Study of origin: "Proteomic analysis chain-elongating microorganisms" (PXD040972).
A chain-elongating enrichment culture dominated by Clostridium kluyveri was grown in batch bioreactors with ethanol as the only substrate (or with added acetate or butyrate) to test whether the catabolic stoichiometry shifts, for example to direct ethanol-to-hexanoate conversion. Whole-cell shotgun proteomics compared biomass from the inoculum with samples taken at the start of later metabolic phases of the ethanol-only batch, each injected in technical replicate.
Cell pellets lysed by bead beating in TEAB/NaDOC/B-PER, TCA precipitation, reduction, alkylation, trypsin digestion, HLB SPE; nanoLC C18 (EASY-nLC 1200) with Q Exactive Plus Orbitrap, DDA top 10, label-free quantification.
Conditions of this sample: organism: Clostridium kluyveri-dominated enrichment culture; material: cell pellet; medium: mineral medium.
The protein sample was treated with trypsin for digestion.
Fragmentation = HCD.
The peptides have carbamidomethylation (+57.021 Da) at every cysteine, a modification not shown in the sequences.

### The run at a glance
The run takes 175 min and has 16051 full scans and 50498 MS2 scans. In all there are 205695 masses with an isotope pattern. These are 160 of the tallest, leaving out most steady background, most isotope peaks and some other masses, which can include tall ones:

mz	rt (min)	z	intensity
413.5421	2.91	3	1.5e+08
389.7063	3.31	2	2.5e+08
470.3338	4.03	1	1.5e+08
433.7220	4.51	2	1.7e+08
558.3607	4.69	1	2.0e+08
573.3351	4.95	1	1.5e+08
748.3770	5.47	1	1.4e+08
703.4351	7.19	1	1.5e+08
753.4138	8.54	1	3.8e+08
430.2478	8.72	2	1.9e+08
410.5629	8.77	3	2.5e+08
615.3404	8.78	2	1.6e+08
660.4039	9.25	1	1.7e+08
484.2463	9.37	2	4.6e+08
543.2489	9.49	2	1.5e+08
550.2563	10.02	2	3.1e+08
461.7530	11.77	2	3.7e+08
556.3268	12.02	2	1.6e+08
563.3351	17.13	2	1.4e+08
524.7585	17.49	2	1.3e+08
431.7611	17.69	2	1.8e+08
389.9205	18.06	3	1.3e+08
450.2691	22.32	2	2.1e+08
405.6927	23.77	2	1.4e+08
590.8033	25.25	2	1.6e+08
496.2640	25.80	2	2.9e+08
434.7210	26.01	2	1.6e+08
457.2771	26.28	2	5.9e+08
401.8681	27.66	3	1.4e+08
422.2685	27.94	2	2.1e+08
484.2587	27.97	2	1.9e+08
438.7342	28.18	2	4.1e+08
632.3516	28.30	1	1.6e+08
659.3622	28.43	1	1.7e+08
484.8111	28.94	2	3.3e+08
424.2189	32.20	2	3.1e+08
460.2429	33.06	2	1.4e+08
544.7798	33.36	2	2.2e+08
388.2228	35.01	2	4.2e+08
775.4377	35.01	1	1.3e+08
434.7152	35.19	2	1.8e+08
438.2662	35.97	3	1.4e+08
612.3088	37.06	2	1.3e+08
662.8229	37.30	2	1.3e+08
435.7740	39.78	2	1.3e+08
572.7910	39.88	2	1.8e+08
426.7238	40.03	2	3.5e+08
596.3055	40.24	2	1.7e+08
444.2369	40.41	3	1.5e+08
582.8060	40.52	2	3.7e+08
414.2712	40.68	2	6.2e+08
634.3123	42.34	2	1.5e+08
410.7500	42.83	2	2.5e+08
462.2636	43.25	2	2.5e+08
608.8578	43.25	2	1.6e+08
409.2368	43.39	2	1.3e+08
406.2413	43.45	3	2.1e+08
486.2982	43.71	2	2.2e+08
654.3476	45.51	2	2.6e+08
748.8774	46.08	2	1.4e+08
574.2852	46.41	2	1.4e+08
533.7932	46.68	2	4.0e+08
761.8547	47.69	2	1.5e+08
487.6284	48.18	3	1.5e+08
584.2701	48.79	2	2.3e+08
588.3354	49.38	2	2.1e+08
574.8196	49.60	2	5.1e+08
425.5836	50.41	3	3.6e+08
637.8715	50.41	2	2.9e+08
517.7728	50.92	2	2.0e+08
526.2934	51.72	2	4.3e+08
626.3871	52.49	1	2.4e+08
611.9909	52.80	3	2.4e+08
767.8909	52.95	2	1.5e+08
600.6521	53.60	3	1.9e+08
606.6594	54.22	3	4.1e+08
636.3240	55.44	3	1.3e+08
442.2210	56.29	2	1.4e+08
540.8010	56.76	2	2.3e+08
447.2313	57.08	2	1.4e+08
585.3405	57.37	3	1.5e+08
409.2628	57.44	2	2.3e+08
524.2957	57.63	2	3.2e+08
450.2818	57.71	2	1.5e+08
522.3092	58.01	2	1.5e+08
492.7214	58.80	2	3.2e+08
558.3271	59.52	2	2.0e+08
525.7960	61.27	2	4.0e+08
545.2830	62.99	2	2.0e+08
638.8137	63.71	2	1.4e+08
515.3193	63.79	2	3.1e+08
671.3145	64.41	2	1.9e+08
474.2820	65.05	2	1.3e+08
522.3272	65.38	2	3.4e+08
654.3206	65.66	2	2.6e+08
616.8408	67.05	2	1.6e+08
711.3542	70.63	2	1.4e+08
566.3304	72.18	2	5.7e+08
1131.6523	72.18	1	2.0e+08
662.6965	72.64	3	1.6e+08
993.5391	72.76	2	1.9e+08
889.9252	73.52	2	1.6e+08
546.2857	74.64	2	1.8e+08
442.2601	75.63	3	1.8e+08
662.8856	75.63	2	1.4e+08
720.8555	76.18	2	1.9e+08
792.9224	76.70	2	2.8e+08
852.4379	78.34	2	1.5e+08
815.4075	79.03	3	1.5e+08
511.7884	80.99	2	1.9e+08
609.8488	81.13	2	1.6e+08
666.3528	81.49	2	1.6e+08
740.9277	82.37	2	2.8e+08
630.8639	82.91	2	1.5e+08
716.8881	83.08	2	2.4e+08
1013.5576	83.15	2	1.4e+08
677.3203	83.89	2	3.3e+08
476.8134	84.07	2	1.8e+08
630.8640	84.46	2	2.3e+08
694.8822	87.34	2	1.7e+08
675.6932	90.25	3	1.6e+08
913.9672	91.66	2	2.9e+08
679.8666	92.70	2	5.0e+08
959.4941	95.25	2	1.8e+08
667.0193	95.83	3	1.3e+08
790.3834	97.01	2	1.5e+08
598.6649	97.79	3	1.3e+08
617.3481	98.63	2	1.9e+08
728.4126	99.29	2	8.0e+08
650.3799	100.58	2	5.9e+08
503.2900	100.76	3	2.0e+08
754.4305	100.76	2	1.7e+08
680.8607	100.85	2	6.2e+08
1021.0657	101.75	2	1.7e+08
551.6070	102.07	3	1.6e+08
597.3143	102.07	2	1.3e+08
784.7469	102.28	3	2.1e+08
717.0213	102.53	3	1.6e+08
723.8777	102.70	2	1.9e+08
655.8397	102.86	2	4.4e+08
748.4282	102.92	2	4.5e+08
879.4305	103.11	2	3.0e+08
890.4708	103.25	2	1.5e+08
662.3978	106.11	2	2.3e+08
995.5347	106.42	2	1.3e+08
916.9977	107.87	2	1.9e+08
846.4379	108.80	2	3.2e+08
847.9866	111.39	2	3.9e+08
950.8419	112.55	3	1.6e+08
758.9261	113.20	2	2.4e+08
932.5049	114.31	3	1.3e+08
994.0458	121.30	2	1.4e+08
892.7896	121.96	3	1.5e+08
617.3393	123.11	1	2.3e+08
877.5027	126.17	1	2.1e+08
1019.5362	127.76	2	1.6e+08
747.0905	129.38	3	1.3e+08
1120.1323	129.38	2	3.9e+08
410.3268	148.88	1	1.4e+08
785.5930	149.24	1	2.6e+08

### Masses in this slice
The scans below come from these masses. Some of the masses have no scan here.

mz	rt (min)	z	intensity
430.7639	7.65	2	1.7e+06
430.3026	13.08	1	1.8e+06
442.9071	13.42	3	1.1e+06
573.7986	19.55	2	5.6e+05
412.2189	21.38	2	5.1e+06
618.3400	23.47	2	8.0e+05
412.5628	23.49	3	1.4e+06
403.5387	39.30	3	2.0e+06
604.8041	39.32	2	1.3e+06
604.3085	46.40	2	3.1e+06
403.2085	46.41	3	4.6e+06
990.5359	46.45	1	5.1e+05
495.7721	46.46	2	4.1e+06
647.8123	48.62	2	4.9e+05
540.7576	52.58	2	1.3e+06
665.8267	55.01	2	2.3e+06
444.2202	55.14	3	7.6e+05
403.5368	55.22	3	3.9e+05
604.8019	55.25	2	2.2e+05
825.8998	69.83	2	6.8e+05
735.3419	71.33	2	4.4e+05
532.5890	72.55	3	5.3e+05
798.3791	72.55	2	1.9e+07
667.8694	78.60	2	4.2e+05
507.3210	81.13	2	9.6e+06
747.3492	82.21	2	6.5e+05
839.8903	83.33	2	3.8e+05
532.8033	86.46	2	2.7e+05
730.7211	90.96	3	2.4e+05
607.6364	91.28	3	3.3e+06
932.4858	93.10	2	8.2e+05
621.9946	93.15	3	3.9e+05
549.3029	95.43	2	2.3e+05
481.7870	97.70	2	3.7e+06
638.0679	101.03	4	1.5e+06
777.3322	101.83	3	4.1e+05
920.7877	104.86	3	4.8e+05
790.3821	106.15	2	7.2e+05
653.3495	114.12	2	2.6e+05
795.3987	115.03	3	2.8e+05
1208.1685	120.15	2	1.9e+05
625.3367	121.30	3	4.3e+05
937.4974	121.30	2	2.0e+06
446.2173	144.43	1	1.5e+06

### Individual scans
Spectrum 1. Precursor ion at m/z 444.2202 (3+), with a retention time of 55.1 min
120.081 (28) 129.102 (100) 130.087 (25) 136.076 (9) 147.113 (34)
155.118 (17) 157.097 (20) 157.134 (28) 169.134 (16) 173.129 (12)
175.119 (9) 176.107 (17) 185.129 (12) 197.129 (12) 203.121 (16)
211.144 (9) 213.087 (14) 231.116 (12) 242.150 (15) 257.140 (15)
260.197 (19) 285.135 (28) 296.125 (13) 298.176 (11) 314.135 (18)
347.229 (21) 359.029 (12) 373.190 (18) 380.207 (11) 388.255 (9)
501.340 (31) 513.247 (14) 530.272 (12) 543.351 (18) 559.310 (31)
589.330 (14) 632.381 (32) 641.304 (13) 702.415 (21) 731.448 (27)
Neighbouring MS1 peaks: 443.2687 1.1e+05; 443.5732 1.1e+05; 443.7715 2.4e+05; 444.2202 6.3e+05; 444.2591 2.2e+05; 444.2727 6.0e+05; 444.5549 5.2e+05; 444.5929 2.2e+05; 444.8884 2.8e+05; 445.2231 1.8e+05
Matches: {"HFLDQMPDTVK": "99%"}
What each peak is: 120.081: immonium F | 129.102: y1-18 | 130.087: y1-17 | 147.113: y1 | 257.140: a2 | 285.135: b2 | 296.125: internal PDT-18 | 314.135: internal PDT | 347.229: y3 | 380.207: b3-18 | 513.247: b4 | 559.310: y5 | 641.304: b5

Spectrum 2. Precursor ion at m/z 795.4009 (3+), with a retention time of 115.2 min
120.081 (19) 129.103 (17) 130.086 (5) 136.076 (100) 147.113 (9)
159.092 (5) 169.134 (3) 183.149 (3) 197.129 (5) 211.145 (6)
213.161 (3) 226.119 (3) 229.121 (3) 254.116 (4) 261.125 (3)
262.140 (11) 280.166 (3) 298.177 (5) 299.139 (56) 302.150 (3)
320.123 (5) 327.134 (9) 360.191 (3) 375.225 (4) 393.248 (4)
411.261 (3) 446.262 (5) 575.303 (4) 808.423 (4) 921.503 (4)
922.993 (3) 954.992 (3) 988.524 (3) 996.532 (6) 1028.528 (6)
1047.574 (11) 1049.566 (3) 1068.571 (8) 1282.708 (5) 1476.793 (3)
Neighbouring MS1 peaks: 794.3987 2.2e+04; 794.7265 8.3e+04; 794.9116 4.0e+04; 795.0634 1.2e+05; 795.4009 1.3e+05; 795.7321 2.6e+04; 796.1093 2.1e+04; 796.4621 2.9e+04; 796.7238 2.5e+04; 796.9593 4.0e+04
Matches: {"YYFDGIM(ox)GPFKPYVLEAIDK via the M+2 peak": "90%"}
What each peak is: 120.081: immonium F | 129.103: y1-18 | 130.086: y1-17 | 136.076: immonium Y | 147.113: y1 | 213.161: internal VL | 229.121: internal ID | 261.125: internal IM(ox) | 262.140: y2 | 299.139: a2 | 302.150: internal GPF | 320.123: internal FDG | 327.134: b2 | 360.191: internal PYV | 375.225: y3 | 446.262: y4 | 575.303: y5 | 922.993: y17-64^2 | 954.992: y17^2 | 996.532: y18-64^2 | 1028.528: y18^2 | 1047.574: y9

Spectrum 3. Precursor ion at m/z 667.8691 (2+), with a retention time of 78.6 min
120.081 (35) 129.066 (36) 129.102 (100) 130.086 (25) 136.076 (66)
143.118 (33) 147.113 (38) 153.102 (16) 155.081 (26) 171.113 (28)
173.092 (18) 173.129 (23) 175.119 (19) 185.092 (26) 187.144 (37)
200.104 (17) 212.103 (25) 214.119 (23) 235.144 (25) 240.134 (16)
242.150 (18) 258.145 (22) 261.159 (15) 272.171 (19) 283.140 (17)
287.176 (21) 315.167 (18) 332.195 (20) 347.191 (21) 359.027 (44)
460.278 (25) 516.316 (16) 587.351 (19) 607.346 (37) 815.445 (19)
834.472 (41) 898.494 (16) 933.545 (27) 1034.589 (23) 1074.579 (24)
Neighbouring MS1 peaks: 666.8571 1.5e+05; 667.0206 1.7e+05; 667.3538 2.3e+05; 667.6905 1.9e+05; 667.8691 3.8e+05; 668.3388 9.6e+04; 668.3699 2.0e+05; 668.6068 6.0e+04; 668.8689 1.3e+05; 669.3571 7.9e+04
Matches: {"AGATTVNIFLAEK": "99%"}
What each peak is: 120.081: immonium F | 129.066: b2 | 129.102: y1-18 | 130.086: y1-17 | 147.113: y1 | 200.104: b3 | 258.145: y2-18 | 283.140: b4-18 | 315.167: internal TVN | 332.195: internal FLA | 347.191: y3 | 460.278: y4 | 607.346: y5 | 834.472: y7 | 933.545: y8 | 1034.589: y9

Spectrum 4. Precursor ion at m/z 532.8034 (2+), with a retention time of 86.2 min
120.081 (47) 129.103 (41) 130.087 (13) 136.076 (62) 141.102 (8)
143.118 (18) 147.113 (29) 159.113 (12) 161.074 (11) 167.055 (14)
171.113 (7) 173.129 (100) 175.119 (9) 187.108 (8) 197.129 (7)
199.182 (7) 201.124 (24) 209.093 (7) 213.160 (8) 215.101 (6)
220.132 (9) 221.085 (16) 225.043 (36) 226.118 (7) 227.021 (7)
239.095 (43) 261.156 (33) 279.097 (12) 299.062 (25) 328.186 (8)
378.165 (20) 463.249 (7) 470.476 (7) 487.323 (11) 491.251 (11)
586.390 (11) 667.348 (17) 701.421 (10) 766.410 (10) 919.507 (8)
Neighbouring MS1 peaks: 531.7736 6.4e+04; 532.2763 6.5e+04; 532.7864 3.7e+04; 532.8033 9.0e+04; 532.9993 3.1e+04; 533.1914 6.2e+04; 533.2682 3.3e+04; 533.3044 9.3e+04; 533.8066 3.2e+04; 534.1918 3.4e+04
Matches: {"SLYDVLINK": "99%"}
What each peak is: 129.103: y1-18 | 130.087: y1-17 | 136.076: immonium Y | 147.113: y1 | 173.129: a2 | 201.124: b2 | 261.156: y2 | 328.186: internal DVL | 378.165: internal YDV | 487.323: y4 | 491.251: internal LYDV | 586.390: y5 | 701.421: y6

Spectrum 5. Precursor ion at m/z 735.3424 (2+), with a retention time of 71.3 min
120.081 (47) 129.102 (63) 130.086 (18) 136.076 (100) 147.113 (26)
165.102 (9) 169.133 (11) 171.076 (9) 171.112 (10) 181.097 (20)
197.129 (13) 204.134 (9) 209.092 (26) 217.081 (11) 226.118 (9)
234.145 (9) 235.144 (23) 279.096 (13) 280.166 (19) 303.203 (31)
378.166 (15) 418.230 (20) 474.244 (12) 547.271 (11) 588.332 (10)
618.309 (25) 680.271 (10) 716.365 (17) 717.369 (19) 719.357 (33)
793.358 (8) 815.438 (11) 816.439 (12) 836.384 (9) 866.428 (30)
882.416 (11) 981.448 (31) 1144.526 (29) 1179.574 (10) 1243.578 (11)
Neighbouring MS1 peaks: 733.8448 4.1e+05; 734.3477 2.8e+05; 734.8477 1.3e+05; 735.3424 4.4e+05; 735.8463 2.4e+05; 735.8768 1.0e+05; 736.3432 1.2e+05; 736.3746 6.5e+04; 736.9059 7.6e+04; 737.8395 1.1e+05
Matches: {"EPVYDFTAEDGVK": "99%"}
What each peak is: 120.081: immonium F | 129.102: y1-18 | 130.086: y1-17 | 136.076: immonium Y | 147.113: y1 | 169.133: internal PV-28 | 197.129: internal PV | 209.092: b2-18 | 279.096: internal YD | 303.203: y3 | 378.166: internal VYD | 418.230: y4 | 547.271: y5 | 618.309: y6 | 719.357: y7 | 866.428: y8 | 981.448: y9 | 1144.526: y10 | 1243.578: y11

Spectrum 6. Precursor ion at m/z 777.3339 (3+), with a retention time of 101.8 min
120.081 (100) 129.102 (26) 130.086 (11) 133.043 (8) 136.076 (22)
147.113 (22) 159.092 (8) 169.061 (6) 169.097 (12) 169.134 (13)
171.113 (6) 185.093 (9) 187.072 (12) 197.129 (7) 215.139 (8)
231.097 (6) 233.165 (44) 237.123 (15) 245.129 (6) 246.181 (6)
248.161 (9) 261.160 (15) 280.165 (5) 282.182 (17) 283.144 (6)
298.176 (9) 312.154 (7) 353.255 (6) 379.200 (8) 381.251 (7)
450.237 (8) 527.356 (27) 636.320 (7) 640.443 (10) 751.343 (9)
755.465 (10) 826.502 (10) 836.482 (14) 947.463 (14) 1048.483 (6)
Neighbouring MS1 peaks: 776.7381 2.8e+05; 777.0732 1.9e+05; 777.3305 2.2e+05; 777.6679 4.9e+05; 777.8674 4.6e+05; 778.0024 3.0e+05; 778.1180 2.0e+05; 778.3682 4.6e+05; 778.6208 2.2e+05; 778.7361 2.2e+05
Matches: {"FLMEEGHYDTCPVDWAMTK": "90%"}
What each peak is: 120.081: immonium F | 129.102: y1-18 | 130.086: y1-17 | 133.043: immonium C(cam) | 136.076: immonium Y | 147.113: y1 | 159.092: immonium W | 169.061: internal EG-18 | 169.134: internal PV-28 | 187.072: internal EG | 197.129: internal PV | 233.165: a2 | 245.129: internal LM | 248.161: y2 | 261.160: b2 | 312.154: internal PVD | 379.200: y3 | 450.237: y4 | 636.320: y5 | 751.343: y6 | 947.463: y8

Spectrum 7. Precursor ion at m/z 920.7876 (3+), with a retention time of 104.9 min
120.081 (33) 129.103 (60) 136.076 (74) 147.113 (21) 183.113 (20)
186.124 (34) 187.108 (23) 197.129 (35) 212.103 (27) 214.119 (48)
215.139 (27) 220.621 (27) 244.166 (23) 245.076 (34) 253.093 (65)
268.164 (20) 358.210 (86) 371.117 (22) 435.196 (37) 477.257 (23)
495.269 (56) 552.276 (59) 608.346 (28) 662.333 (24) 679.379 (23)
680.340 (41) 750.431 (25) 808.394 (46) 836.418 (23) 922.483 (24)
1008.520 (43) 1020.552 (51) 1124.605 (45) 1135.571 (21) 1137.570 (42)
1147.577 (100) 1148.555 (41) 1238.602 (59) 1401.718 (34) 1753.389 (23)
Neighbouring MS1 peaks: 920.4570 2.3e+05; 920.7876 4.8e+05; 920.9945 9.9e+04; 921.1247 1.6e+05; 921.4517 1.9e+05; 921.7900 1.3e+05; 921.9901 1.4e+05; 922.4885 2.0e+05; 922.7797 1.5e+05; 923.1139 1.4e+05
Matches: {"DHSLVQQLVDEGSITEEEAAIHPNK via the M+1 peak": "99%"}
What each peak is: 129.103: y1-18 | 147.113: y1 | 197.129: internal IT-18 | 212.103: internal PN | 215.139: internal IT | 245.076: internal DE | 253.093: b2 | 358.210: y3 | 435.196: b4-18 | 477.257: y4-18 | 495.269: y4 | 552.276: b5 | 608.346: y5 | 662.333: b6-18 | 679.379: y6 | 680.340: b6 | 750.431: y7 | 808.394: b7 | 1008.520: y9 | 1020.552: b9 | 1135.571: b10 | 1137.570: y10 | 1238.602: y11

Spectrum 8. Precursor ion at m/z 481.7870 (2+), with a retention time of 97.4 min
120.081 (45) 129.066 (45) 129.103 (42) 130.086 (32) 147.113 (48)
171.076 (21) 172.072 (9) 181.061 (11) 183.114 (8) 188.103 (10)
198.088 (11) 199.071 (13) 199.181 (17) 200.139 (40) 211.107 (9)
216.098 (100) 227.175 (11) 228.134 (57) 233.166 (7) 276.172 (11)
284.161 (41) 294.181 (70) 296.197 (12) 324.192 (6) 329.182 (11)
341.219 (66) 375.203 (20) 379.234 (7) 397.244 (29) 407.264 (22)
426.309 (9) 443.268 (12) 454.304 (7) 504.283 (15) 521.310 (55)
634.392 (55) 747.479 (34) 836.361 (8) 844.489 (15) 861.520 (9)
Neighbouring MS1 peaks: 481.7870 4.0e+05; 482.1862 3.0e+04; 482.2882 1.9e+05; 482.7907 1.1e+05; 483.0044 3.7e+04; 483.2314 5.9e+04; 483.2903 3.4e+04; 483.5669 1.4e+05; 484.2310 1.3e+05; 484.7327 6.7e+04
Matches: {"TNLLNLFK": "99%"}
What each peak is: 120.081: immonium F | 129.103: y1-18 | 130.086: y1-17 | 147.113: y1 | 188.103: a2 | 198.088: b2-18 | 199.071: b2-17 | 199.181: internal LL-28 | 200.139: internal NL-28 | 216.098: b2 | 227.175: internal LL | 228.134: internal NL | 276.172: y2-18 | 294.181: y2 | 329.182: b3 | 341.219: internal NLL | 375.203: internal NLF | 407.264: y3 | 454.304: internal LLNL | 504.283: y4-17 | 521.310: y4 | 634.392: y5 | 747.479: y6 | 844.489: y7-17 | 861.520: y7

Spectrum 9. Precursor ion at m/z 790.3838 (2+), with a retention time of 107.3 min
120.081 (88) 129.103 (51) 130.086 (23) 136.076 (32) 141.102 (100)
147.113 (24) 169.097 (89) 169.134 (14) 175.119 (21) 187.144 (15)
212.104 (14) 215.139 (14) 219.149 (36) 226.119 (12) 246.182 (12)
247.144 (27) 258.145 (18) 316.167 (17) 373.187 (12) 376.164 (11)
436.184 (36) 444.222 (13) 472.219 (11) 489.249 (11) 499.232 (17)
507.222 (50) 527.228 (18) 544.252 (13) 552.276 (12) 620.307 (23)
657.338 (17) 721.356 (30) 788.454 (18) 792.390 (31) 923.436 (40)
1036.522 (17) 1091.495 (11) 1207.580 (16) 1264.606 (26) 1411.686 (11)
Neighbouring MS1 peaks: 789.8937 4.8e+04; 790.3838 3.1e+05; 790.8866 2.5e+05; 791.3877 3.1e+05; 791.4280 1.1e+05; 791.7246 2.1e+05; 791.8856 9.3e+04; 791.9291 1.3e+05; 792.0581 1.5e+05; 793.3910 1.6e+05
Matches: {"PAFGGNLMATIACEK": "99%"}
What each peak is: 120.081: immonium F | 129.103: y1-18 | 130.086: y1-17 | 141.102: a2 | 147.113: y1 | 169.097: b2 | 187.144: internal TI-28 | 215.139: internal TI | 258.145: y2-18 | 316.167: b3 | 373.187: b4 | 376.164: internal FGGN | 436.184: y3 | 507.222: y4 | 527.228: b6-17 | 544.252: b6 | 620.307: y5 | 657.338: b7 | 721.356: y6 | 792.390: y7 | 923.436: y8 | 1036.522: y9 | 1207.580: y11 | 1264.606: y12 | 1411.686: y13

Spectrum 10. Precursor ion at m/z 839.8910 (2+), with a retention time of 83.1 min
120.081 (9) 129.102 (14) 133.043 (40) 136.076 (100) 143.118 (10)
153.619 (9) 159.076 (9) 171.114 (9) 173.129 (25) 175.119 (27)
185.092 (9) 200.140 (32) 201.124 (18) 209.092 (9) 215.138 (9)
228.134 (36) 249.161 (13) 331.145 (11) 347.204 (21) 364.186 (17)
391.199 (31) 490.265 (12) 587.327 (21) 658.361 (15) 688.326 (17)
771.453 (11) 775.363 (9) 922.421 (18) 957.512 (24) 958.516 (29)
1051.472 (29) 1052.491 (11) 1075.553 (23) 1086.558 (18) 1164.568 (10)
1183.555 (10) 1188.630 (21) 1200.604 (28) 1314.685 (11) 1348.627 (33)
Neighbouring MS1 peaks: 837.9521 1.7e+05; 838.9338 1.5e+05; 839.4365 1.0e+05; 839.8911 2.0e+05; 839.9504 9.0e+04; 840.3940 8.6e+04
Matches: {"GLCPSIEFSPEDATR": "99%"}
What each peak is: 120.081: immonium F | 133.043: immonium C(cam) | 143.118: a2 | 171.114: b2 | 175.119: y1 | 331.145: b3 | 347.204: y3 | 688.326: y6 | 775.363: y7 | 922.421: y8 | 1051.472: y9 | 1164.568: y10 | 1348.627: y12

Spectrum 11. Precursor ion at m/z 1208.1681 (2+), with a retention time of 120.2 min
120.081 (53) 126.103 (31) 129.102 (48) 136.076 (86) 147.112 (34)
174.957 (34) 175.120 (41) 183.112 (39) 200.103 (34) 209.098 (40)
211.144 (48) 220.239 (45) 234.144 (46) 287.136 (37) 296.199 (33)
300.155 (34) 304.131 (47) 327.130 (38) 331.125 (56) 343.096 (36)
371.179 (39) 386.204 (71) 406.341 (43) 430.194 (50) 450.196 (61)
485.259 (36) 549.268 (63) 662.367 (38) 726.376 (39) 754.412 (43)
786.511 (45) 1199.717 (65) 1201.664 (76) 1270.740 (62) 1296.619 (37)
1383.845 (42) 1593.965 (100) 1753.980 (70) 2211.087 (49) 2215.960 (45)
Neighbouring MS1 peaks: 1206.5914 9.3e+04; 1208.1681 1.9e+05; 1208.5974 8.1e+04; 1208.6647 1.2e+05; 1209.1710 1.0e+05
Matches: {"YSAQVICPIIAGGDAIGAVIIVSK": "90%"}
What each peak is: 129.102: y1-18 | 136.076: immonium Y | 147.112: y1 | 234.144: y2 | 287.136: internal SAQ | 300.155: internal DAI | 304.131: b3-18 | 386.204: internal SAQV | 450.196: b4 | 549.268: b5 | 786.511: y8 | 1199.717: y13 | 1270.740: y14 | 1383.845: y15 | 1593.965: y17 | 1753.980: y18

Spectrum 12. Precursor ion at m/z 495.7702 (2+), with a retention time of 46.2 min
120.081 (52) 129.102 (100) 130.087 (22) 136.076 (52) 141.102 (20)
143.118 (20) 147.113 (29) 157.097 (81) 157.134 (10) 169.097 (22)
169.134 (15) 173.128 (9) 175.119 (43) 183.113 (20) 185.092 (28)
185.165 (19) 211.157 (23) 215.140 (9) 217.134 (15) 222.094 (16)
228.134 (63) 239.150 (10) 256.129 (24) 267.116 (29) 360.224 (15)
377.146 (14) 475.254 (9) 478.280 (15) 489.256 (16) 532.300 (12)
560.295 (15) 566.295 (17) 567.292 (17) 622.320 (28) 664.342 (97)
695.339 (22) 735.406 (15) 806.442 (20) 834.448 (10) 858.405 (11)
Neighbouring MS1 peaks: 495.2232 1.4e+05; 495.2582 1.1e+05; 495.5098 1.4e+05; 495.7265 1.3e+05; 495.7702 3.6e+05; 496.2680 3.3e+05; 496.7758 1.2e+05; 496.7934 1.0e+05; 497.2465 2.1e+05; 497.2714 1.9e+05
Matches: {"SPAIFDNVK": "85%", "none of these": "15%"}
What each peak is: 120.081: immonium F | 129.102: y1-18 | 130.087: y1-17 | 147.113: y1 | 157.097: a2 | 185.092: b2 | 228.134: a3 | 256.129: b3 | 360.224: y3 | 377.146: internal FDN | 475.254: y4 | 622.320: y5 | 735.406: y6 | 806.442: y7

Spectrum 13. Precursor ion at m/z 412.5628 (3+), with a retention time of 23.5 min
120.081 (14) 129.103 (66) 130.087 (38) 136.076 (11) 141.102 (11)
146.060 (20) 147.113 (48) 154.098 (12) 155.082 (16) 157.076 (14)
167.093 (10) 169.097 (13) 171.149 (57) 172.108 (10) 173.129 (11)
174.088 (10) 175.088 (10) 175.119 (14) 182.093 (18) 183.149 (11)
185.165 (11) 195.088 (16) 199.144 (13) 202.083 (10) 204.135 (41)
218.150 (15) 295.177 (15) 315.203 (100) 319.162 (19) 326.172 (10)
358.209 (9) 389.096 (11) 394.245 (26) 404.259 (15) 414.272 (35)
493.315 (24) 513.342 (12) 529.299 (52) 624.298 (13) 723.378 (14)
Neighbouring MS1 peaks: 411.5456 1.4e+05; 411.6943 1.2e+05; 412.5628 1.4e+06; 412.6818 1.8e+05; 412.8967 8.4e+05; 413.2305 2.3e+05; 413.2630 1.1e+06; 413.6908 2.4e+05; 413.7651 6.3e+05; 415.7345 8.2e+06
Matches: {"VVNSLGHPIDGK": "99%"}
What each peak is: 129.103: y1-18 | 130.087: y1-17 | 147.113: y1 | 171.149: a2 | 199.144: b2 | 204.135: y2 | 295.177: b3-18 | 319.162: y3 | 326.172: internal PID | 529.299: y5 | 723.378: y7

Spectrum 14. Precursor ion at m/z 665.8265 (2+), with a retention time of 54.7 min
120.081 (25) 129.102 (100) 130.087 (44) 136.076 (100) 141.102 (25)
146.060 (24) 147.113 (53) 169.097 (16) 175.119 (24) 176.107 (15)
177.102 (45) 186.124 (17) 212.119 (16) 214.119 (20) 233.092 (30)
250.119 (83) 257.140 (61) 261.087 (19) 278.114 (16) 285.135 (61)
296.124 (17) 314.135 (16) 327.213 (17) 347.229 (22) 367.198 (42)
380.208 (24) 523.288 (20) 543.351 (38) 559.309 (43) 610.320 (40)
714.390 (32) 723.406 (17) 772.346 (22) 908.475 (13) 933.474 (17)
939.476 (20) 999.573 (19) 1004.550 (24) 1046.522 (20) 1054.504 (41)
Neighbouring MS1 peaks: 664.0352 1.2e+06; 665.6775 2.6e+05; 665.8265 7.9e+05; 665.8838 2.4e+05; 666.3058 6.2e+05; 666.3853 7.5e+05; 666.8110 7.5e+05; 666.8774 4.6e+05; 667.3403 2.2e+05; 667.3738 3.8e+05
Same neutral mass as scan 1, in a different charge state and at about the same time. Recurring here: that scan's b2, y1, y3 and y5.
Matches: {"HFLDQMPDTVK": "90%"}
What each peak is: 120.081: immonium F | 129.102: y1-18 | 130.087: y1-17 | 147.113: y1 | 257.140: a2 | 285.135: b2 | 296.124: internal PDT-18 | 314.135: internal PDT | 347.229: y3 | 380.208: b3-18 | 559.309: y5 | 772.346: b6 | 1046.522: y9

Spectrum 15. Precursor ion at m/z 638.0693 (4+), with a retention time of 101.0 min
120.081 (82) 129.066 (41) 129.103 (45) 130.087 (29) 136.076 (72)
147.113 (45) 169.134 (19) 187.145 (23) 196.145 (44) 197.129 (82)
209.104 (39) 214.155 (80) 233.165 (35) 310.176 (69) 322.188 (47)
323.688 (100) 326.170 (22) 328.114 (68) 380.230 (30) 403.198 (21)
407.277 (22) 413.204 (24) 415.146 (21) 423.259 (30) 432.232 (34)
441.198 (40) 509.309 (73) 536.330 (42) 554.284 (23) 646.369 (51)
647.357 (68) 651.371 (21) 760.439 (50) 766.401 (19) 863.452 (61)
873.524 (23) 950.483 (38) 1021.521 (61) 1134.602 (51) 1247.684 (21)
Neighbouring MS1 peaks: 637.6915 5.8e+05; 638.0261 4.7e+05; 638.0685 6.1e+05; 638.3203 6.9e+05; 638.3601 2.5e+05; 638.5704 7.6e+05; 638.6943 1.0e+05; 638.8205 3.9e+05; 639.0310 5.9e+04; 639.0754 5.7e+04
Matches: {"EGYVQISNIFLETAENEKEHAK": "60%", "none of these": "40%"}
What each peak is: 120.081: immonium F | 129.103: y1-18 | 130.087: y1-17 | 136.076: immonium Y | 147.113: y1
Further peaks fit a co-eluting peptide: QITIAHIIASPDDIIYK/3 at m/z 637.69, with 310.176: y2 | 423.259: y3 | 651.371: y5 | 766.401: y6 | 863.452: y7 | 950.483: y8 | 1021.521: y9 | 1134.602: y10 | 1247.684: y11

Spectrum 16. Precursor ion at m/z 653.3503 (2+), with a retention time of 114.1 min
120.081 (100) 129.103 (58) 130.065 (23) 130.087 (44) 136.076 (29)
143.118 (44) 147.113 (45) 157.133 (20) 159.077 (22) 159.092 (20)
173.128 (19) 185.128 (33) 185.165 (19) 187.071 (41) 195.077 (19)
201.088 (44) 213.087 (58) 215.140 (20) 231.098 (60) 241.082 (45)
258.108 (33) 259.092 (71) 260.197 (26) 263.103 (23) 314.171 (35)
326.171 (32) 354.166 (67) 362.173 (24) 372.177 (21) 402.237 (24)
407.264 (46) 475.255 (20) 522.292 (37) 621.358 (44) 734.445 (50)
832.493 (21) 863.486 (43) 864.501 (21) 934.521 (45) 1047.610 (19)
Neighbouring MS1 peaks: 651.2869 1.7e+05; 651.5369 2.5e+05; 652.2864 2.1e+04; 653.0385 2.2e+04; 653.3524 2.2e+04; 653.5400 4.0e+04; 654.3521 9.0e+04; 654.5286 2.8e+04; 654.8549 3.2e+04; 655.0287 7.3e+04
Matches: {"EELAEIVDFLK": "99%"}
What each peak is: 120.081: immonium F | 129.103: y1-18 | 130.087: y1-17 | 147.113: y1 | 157.133: internal LA-28 | 185.128: internal LA | 201.088: internal AE | 231.098: a2 | 241.082: b2-18 | 259.092: b2 | 260.197: y2 | 263.103: internal DF | 314.171: internal ELA | 354.166: b3-18 | 362.173: internal VDF | 372.177: b3 | 407.264: y3 | 475.255: internal IVDF | 522.292: y4 | 621.358: y5 | 734.445: y6 | 863.486: y7 | 934.521: y8 | 1047.610: y9

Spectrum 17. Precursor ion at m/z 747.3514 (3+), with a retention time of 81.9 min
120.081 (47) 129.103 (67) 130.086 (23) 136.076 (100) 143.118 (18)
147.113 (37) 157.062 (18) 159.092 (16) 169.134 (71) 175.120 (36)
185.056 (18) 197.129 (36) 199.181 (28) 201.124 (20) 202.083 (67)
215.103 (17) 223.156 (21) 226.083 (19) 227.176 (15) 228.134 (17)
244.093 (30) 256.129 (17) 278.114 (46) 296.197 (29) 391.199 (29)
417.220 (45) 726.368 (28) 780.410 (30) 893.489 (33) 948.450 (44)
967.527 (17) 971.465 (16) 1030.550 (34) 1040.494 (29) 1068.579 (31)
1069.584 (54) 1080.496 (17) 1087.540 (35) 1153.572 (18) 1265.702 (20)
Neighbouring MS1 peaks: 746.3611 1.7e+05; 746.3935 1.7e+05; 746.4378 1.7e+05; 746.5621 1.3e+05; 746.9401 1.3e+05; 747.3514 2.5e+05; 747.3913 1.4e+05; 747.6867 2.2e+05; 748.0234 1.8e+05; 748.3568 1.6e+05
Matches: {"SNVDVANYSHIAQN(deam)DLWHR": "75%", "none of these": "25%"}
What each peak is: 136.076: immonium Y | 159.092: immonium W | 175.120: y1 | 185.056: b2-17 | 202.083: b2 | 726.368: y5 | 1040.494: y8 | 1153.572: y9

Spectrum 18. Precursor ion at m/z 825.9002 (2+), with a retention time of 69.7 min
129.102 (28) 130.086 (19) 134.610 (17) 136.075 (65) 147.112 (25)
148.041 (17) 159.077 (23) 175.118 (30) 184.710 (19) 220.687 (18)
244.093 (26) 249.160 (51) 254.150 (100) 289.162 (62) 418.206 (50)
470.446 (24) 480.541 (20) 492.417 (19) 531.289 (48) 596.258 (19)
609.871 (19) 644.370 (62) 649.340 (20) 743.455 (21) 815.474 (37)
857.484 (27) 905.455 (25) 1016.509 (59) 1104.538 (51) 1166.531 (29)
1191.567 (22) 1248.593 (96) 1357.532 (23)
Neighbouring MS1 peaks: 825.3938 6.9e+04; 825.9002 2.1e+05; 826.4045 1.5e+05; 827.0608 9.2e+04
Matches: {"ASLMGSSCNVIIENR": "99%"}
What each peak is: 159.077: b2 | 175.118: y1 | 244.093: internal EN | 254.150: b3-18 | 289.162: y2 | 418.206: y3 | 531.289: y4 | 644.370: y5 | 743.455: y6 | 857.484: y7 | 1104.538: y9 | 1191.567: y10 | 1248.593: y11

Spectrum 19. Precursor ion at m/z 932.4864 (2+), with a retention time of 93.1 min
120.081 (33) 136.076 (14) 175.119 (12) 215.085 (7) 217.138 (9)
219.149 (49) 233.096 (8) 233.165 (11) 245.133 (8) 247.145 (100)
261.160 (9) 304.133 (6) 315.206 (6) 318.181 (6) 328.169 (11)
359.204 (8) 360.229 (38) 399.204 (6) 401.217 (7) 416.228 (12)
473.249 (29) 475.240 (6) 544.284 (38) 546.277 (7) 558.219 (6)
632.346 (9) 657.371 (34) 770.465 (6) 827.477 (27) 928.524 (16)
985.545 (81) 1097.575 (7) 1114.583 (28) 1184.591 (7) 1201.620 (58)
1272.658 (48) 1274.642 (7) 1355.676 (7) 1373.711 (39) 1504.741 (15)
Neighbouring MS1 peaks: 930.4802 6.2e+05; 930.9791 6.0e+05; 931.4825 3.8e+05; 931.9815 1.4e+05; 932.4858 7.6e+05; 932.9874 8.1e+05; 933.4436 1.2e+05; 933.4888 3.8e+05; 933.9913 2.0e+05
Matches: {"VFIMTASEGTGIIAGGPSR": "99%"}
What each peak is: 120.081: immonium F | 175.119: y1 | 215.085: internal MT-18 | 217.138: internal IM-28 | 219.149: a2 | 233.096: internal MT | 233.165: internal FI-28 | 245.133: internal IM | 247.145: b2 | 261.160: internal FI | 304.133: internal MTA | 359.204: y3 | 360.229: b3 | 399.204: y4-17 | 416.228: y4 | 473.249: y5 | 544.284: y6 | 657.371: y7 | 827.477: y9 | 928.524: y10 | 985.545: y11 | 1114.583: y12 | 1184.591: y13-17 | 1201.620: y13 | 1272.658: y14 | 1373.711: y15 | 1504.741: y16

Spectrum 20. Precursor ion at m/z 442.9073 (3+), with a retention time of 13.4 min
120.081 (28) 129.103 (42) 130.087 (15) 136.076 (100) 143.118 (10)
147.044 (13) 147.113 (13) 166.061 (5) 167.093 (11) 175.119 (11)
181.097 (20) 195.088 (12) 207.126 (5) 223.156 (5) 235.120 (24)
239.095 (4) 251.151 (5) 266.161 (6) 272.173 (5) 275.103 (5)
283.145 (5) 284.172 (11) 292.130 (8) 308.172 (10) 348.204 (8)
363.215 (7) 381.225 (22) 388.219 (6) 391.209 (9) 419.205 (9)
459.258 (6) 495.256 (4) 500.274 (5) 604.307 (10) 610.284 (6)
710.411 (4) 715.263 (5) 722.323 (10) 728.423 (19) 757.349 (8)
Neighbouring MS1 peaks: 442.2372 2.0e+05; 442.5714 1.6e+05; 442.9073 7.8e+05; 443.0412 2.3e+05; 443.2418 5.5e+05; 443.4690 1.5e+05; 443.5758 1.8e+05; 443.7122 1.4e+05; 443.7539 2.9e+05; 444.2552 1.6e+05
Matches: {"YQIGHPLHPHK": "99%"}
What each peak is: 129.103: y1-18 | 130.087: y1-17 | 136.076: immonium Y | 147.113: y1 | 266.161: y2-18 | 275.103: b2-17 | 284.172: y2 | 292.130: b2 | 308.172: y8^3 | 348.204: internal HPL | 363.215: y3-18 | 381.225: y3 | 500.274: y4-18 | 728.423: y6

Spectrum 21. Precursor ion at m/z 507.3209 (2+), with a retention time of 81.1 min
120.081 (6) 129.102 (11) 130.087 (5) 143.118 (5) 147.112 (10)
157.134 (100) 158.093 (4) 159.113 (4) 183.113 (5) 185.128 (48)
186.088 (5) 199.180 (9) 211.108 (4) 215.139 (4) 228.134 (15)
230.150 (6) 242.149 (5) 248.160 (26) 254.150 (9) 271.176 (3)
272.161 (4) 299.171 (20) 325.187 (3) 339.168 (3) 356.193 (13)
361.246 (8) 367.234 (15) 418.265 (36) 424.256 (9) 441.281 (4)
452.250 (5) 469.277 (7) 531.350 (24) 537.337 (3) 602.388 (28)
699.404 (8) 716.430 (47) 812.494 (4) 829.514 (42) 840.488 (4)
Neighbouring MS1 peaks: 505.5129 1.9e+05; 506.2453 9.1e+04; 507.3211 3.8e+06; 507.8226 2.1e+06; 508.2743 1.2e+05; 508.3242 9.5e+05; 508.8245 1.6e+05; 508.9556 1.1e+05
Matches: {"ALLNALGLTK": "99%"}
What each peak is: 129.102: y1-18 | 130.087: y1-17 | 147.112: y1 | 157.134: a2 | 158.093: internal NA-28 | 185.128: b2 | 186.088: internal NA | 215.139: internal LT | 228.134: internal LN | 230.150: y2-18 | 242.149: internal ALG | 248.160: y2 | 254.150: internal GLT-18 | 272.161: internal GLT | 299.171: internal LNA | 356.193: internal NALG | 361.246: y3 | 418.265: y4 | 531.350: y5 | 602.388: y6 | 699.404: y7-17 | 716.430: y7 | 812.494: y8-17 | 829.514: y8

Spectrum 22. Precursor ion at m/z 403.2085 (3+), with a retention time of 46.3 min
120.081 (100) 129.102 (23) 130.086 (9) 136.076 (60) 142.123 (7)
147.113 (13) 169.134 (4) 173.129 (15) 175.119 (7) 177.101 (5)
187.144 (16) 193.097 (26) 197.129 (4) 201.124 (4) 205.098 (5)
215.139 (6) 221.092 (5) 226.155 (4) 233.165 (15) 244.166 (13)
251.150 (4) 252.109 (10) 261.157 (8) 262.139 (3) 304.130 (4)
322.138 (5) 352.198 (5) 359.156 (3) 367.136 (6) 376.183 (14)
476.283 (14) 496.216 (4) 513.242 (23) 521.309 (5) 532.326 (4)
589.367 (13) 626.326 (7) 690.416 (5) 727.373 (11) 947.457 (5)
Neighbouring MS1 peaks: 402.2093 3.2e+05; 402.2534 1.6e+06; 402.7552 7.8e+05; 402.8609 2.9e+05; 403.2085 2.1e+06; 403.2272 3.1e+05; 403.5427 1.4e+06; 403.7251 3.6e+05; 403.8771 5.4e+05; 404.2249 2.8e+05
Matches: {"IFGYTIHNDK": "99%"}
What each peak is: 120.081: immonium F | 129.102: y1-18 | 130.086: y1-17 | 136.076: immonium Y | 147.113: y1 | 177.101: internal FG-28 | 187.144: internal TI-28 | 193.097: internal GY-28 | 197.129: internal TI-18 | 205.098: internal FG | 215.139: internal TI | 221.092: internal GY | 233.165: a2 | 251.150: internal IH | 252.109: internal HN | 261.157: b2 | 262.139: y2 | 304.130: internal GYT-18 | 322.138: internal GYT | 352.198: internal TIH | 359.156: y3-17 | 367.136: internal HND | 376.183: y3 | 496.216: y4-17 | 513.242: y4 | 626.326: y5 | 727.373: y6 | 947.457: y8

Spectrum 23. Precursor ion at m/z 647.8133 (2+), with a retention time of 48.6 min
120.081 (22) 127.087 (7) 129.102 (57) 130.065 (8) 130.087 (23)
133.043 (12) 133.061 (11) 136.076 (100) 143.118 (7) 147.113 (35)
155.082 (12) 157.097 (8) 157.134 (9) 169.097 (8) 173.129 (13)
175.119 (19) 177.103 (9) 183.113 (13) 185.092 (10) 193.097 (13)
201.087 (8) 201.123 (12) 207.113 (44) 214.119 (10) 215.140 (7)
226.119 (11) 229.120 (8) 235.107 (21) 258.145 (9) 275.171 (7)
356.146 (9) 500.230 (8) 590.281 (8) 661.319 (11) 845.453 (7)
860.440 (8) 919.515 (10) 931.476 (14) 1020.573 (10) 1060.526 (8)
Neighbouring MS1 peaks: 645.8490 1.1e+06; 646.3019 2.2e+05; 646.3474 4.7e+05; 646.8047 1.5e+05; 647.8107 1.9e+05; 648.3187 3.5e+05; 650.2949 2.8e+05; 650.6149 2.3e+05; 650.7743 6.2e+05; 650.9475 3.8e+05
Matches: {"YAEANVEELEK": "90%"}
What each peak is: 129.102: y1-18 | 130.087: y1-17 | 136.076: immonium Y | 147.113: y1 | 201.087: internal AE | 201.123: internal VE-28 | 207.113: a2 | 214.119: internal NV | 229.120: internal VE | 235.107: b2 | 258.145: y2-18 | 860.440: y7 | 931.476: y8 | 1060.526: y9

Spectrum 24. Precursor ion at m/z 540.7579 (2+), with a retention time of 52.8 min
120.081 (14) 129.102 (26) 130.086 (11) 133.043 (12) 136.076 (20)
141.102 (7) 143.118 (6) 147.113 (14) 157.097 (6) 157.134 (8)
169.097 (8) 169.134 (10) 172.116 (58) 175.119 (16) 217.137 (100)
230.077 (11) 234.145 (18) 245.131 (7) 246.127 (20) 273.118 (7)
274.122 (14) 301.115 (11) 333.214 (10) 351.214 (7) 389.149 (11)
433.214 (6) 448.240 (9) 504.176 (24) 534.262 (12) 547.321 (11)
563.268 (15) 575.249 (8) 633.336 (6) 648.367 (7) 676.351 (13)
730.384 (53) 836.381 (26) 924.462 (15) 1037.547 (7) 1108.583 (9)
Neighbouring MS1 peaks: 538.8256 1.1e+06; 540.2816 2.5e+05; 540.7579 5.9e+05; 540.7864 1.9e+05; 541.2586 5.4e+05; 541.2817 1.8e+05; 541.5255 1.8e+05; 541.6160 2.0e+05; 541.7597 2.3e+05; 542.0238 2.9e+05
Matches: {"MICLDDVSK": "99%"}
What each peak is: 129.102: y1-18 | 130.086: y1-17 | 133.043: immonium C(cam) | 147.113: y1 | 217.137: a2 | 234.145: y2 | 245.131: b2 | 333.214: y3 | 389.149: internal CLD | 448.240: y4 | 504.176: internal CLDD | 563.268: y5 | 676.351: y6 | 836.381: y7

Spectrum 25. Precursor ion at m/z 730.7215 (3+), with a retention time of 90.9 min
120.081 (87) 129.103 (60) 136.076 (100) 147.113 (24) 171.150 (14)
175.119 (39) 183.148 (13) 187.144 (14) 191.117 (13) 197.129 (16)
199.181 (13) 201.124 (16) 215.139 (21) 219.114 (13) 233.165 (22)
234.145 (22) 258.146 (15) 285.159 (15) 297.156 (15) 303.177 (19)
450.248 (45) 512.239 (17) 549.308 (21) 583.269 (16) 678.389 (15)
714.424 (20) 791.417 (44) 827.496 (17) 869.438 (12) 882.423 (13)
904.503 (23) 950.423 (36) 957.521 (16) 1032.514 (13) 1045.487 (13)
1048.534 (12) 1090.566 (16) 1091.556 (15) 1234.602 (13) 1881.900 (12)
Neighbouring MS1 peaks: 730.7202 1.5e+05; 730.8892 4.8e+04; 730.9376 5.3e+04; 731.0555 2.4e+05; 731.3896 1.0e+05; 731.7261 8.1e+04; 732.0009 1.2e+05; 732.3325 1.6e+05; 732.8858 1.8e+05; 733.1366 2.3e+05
Matches: {"KQGVISTIEGSGEINQVFQR": "99%"}
What each peak is: 120.081: immonium F | 175.119: y1 | 297.156: b3-17 | 303.177: y2 | 450.248: y3 | 549.308: y4 | 714.424: b7 | 791.417: y6 | 827.496: b8 | 904.503: y7 | 1090.566: y9 | 1234.602: y11

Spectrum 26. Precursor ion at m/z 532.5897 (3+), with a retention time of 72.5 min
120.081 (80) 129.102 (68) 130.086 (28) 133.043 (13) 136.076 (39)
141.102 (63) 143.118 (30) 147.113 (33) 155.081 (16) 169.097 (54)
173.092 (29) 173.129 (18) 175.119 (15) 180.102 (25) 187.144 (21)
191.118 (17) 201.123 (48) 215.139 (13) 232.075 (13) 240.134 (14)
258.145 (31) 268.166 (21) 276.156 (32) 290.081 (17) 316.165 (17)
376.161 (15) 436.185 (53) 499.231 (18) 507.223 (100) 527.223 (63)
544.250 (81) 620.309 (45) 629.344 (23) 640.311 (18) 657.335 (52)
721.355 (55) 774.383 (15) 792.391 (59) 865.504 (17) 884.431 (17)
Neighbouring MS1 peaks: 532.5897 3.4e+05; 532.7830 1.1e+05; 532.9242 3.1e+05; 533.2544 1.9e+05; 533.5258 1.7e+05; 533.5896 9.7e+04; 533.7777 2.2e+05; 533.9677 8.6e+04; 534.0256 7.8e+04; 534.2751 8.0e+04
Relative to scan 9, this peptide measures about 15.99 Da heavier. Recurring here: that scan's b6, b7, y1, y3, y4, y5, y6 and y7.
Matches: {"PAFGGNLM(ox)ATIACEK": "99%"}
What each peak is: 120.081: immonium F | 129.102: y1-18 | 130.086: y1-17 | 133.043: immonium C(cam) | 141.102: a2 | 147.113: y1 | 155.081: internal AT-18 | 169.097: b2 | 173.092: internal AT | 187.144: internal TI-28 | 215.139: internal TI | 232.075: internal AC | 258.145: y2-18 | 276.156: y2 | 290.081: internal CE | 316.165: b3 | 376.161: internal FGGN | 436.185: y3 | 507.223: y4 | 527.223: b6-17 | 544.250: b6 | 620.309: y5 | 629.344: a7 | 640.311: b7-17 | 657.335: b7 | 721.355: y6 | 774.383: y7-18 | 792.391: y7

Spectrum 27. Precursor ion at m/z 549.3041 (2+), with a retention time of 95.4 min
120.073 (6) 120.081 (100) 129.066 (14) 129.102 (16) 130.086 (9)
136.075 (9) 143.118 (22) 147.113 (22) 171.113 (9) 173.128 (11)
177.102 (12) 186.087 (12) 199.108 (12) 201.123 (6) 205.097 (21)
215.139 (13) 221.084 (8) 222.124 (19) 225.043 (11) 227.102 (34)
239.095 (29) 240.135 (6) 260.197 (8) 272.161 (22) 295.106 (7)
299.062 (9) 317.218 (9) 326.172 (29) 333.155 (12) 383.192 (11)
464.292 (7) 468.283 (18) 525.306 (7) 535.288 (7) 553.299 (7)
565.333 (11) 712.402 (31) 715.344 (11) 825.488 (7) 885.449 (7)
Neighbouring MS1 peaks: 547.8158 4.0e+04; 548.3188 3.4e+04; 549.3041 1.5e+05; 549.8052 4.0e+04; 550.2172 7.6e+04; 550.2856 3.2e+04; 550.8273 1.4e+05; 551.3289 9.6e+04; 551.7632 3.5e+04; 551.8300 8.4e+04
Matches: {"GAGSIFTFGIK": "99%"}
What each peak is: 120.081: immonium F | 129.066: b2 | 129.102: y1-18 | 130.086: y1-17 | 147.113: y1 | 186.087: b3 | 260.197: y2 | 317.218: y3 | 565.333: y5 | 712.402: y6 | 825.488: y7

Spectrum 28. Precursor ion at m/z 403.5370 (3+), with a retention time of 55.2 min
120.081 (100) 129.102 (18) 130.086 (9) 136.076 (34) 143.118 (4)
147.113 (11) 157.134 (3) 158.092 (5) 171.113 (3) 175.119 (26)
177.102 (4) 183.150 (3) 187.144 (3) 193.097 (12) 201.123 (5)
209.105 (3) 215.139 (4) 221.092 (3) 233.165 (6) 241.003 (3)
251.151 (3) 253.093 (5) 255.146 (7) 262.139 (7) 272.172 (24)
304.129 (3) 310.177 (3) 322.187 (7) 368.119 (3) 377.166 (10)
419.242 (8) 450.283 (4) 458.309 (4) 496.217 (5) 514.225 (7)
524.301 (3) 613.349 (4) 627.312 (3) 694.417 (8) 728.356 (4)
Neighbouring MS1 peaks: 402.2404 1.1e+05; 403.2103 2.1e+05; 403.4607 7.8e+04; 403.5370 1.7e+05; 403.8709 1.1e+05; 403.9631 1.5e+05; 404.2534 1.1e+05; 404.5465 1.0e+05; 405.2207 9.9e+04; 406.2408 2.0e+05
Relative to scan 22, the neutral mass is about 0.99 Da heavier. Recurring here: scan 22's y1 and y2. Moved by the same mass: that scan's y3 to 377.166, y4 to 514.225, y5 to 627.312, y6 to 728.356.
Matches: {"IFGYTIHN(deam)DK": "99%"}
What each peak is: 120.081: immonium F | 129.102: y1-18 | 130.086: y1-17 | 136.076: immonium Y | 147.113: y1 | 187.144: internal TI-28 | 193.097: internal GY-28 | 215.139: internal TI | 221.092: internal GY | 233.165: a2 | 251.151: internal IH | 253.093: internal HN(deam) | 262.139: y2 | 368.119: internal HN(deam)D | 377.166: y3 | 496.217: y4-18 | 514.225: y4 | 627.312: y5 | 728.356: y6

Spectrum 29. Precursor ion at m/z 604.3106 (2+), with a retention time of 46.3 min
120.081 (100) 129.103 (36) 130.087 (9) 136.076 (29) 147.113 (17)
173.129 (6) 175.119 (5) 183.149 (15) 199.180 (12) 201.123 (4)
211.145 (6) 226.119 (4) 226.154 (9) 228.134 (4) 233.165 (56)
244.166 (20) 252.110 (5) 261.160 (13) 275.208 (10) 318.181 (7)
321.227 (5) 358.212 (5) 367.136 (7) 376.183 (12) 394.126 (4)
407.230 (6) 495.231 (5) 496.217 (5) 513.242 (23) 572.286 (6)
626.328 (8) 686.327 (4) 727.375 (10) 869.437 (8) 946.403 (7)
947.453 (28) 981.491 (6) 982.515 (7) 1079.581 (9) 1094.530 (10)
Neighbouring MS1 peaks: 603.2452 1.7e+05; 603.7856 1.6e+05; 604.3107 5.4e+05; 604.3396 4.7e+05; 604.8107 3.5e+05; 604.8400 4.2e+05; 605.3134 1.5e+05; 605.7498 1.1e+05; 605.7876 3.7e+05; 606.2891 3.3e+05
Same neutral mass as scan 22, at another charge and at about the same time. Recurring here: that scan's b2, y1, y3, y4, y5, y6 and y8.
Matches: {"IFGYTIHNDK": "99%"}
What each peak is: 120.081: immonium F | 129.103: y1-18 | 130.087: y1-17 | 136.076: immonium Y | 147.113: y1 | 233.165: a2 | 252.110: internal HN | 261.160: b2 | 318.181: b3 | 367.136: internal HND | 376.183: y3 | 495.231: y4-18 | 496.217: y4-17 | 513.242: y4 | 626.328: y5 | 727.375: y6 | 947.453: y8 | 1094.530: y9

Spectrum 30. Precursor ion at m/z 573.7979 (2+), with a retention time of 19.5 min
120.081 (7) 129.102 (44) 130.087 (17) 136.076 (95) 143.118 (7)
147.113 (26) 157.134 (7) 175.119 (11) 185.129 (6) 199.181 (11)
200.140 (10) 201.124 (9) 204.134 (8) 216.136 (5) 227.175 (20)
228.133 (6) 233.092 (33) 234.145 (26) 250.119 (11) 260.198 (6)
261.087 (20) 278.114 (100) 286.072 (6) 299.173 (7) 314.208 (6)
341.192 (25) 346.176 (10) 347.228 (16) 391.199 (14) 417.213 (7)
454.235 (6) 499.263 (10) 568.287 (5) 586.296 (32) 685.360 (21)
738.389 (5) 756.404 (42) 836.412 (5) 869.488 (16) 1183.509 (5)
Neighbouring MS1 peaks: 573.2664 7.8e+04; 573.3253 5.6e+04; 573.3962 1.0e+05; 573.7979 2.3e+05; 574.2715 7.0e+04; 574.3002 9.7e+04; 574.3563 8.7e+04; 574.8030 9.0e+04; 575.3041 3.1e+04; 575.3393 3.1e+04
Matches: {"YNIAVSGTHGK": "99%"}
What each peak is: 129.102: y1-18 | 130.087: y1-17 | 136.076: immonium Y | 147.113: y1 | 157.134: internal IA-28 | 185.129: internal IA | 200.140: internal NI-28 | 204.134: y2 | 228.133: internal NI | 250.119: a2 | 261.087: b2-17 | 278.114: b2 | 299.173: internal NIA | 341.192: y3 | 391.199: b3 | 499.263: y5 | 568.287: y6-18 | 586.296: y6 | 685.360: y7 | 738.389: y8-18 | 756.404: y8 | 869.488: y9

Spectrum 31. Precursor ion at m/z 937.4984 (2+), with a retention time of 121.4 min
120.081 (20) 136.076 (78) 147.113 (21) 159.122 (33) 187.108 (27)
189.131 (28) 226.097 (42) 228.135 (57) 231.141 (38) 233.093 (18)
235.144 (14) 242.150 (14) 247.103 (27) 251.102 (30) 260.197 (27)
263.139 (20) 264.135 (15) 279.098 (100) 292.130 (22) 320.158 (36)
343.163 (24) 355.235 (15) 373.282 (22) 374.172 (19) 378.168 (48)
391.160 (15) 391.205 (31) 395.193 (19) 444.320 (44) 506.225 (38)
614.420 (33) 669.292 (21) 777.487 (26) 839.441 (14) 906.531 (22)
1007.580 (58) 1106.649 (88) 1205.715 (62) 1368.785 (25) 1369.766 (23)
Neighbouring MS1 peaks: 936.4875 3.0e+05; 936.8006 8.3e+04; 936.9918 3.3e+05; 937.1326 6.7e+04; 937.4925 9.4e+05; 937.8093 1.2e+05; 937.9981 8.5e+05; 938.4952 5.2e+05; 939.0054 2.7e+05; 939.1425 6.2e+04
Matches: {"YDVQYVVTEYGIALLK": "99%"}
What each peak is: 136.076: immonium Y | 147.113: y1 | 228.135: internal VQ | 235.144: internal YV-28 | 242.150: internal GIA | 251.102: a2 | 260.197: y2 | 263.139: internal YV | 264.135: internal QY-28 | 279.098: b2 | 292.130: internal QY | 343.163: internal DVQ | 355.235: internal GIAL | 373.282: y3 | 378.168: b3 | 444.320: y4 | 506.225: b4 | 614.420: y6 | 669.292: b5 | 777.487: y7 | 906.531: y8 | 1007.580: y9 | 1106.649: y10 | 1205.715: y11 | 1368.785: y12

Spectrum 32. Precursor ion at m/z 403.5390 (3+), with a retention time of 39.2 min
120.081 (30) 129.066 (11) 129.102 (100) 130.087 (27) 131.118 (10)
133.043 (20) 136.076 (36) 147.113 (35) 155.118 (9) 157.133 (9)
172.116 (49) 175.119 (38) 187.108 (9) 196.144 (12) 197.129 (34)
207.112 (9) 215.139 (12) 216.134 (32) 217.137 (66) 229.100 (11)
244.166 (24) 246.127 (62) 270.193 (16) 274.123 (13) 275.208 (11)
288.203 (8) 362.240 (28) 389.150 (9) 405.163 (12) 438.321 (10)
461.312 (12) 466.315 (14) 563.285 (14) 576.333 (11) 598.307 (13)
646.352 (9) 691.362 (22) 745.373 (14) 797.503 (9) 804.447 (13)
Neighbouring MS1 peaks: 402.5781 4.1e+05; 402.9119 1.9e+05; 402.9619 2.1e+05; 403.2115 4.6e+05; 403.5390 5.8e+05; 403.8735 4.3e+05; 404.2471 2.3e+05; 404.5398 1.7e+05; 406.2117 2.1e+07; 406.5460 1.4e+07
Compared with scan 24, the neutral mass is about 128.09 Da heavier. The peaks in common include that scan's y1. Moved by the same mass: that scan's y2 to 362.240 (y3 here), y3 to 461.312 (y4 here), y4 to 576.333 (y5 here), y5 to 691.362 (y6 here), y6 to 804.447 (y7 here).
Matches: {"MICLDDVSKK": "99%"}
What each peak is: 129.102: y1-18 | 130.087: y1-17 | 133.043: immonium C(cam) | 147.113: y1 | 217.137: a2 | 275.208: y2 | 362.240: y3 | 389.150: internal CLD | 405.163: b3 | 461.312: y4 | 576.333: y5 | 691.362: y6 | 804.447: y7

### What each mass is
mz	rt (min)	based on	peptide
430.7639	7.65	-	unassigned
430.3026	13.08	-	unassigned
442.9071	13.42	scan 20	YQIGHPLHPHK
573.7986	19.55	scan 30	YNIAVSGTHGK
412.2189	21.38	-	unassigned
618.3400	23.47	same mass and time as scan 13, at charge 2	VVNSLGHPIDGK
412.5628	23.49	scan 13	VVNSLGHPIDGK
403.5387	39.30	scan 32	MICLDDVSKK
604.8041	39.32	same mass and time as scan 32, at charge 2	MICLDDVSKK
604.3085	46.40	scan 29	IFGYTIHNDK
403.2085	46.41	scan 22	IFGYTIHNDK
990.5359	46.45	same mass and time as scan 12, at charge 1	SPAIFDNVK
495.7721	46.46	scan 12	SPAIFDNVK
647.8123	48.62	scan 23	YAEANVEELEK
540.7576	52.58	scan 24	MICLDDVSK
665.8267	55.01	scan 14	HFLDQMPDTVK
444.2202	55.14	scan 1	HFLDQMPDTVK
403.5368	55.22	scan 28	IFGYTIHN(deam)DK
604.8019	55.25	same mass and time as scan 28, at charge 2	IFGYTIHN(deam)DK
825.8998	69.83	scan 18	ASLMGSSCNVIIENR
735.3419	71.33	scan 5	EPVYDFTAEDGVK
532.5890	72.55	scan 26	PAFGGNLM(ox)ATIACEK
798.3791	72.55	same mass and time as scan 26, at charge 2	PAFGGNLM(ox)ATIACEK
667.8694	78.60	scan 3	AGATTVNIFLAEK
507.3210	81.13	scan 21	ALLNALGLTK
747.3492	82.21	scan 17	SNVDVANYSHIAQN(deam)DLWHR (uncertain)
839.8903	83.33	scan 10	GLCPSIEFSPEDATR
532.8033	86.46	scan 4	SLYDVLINK
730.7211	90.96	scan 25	KQGVISTIEGSGEINQVFQR
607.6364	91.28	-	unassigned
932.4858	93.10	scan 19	VFIMTASEGTGIIAGGPSR
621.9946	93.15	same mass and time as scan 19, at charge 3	VFIMTASEGTGIIAGGPSR
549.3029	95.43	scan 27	GAGSIFTFGIK
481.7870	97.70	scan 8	TNLLNLFK
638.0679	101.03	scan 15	EGYVQISNIFLETAENEKEHAK (uncertain)
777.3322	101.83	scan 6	FLMEEGHYDTCPVDWAMTK
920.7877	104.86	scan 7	DHSLVQQLVDEGSITEEEAAIHPNK via the M+1 peak
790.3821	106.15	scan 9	PAFGGNLMATIACEK
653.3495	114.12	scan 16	EELAEIVDFLK
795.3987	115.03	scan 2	YYFDGIM(ox)GPFKPYVLEAIDK via the M+2 peak
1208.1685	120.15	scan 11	YSAQVICPIIAGGDAIGAVIIVSK
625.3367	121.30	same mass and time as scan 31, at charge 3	YDVQYVVTEYGIALLK
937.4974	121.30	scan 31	YDVQYVVTEYGIALLK
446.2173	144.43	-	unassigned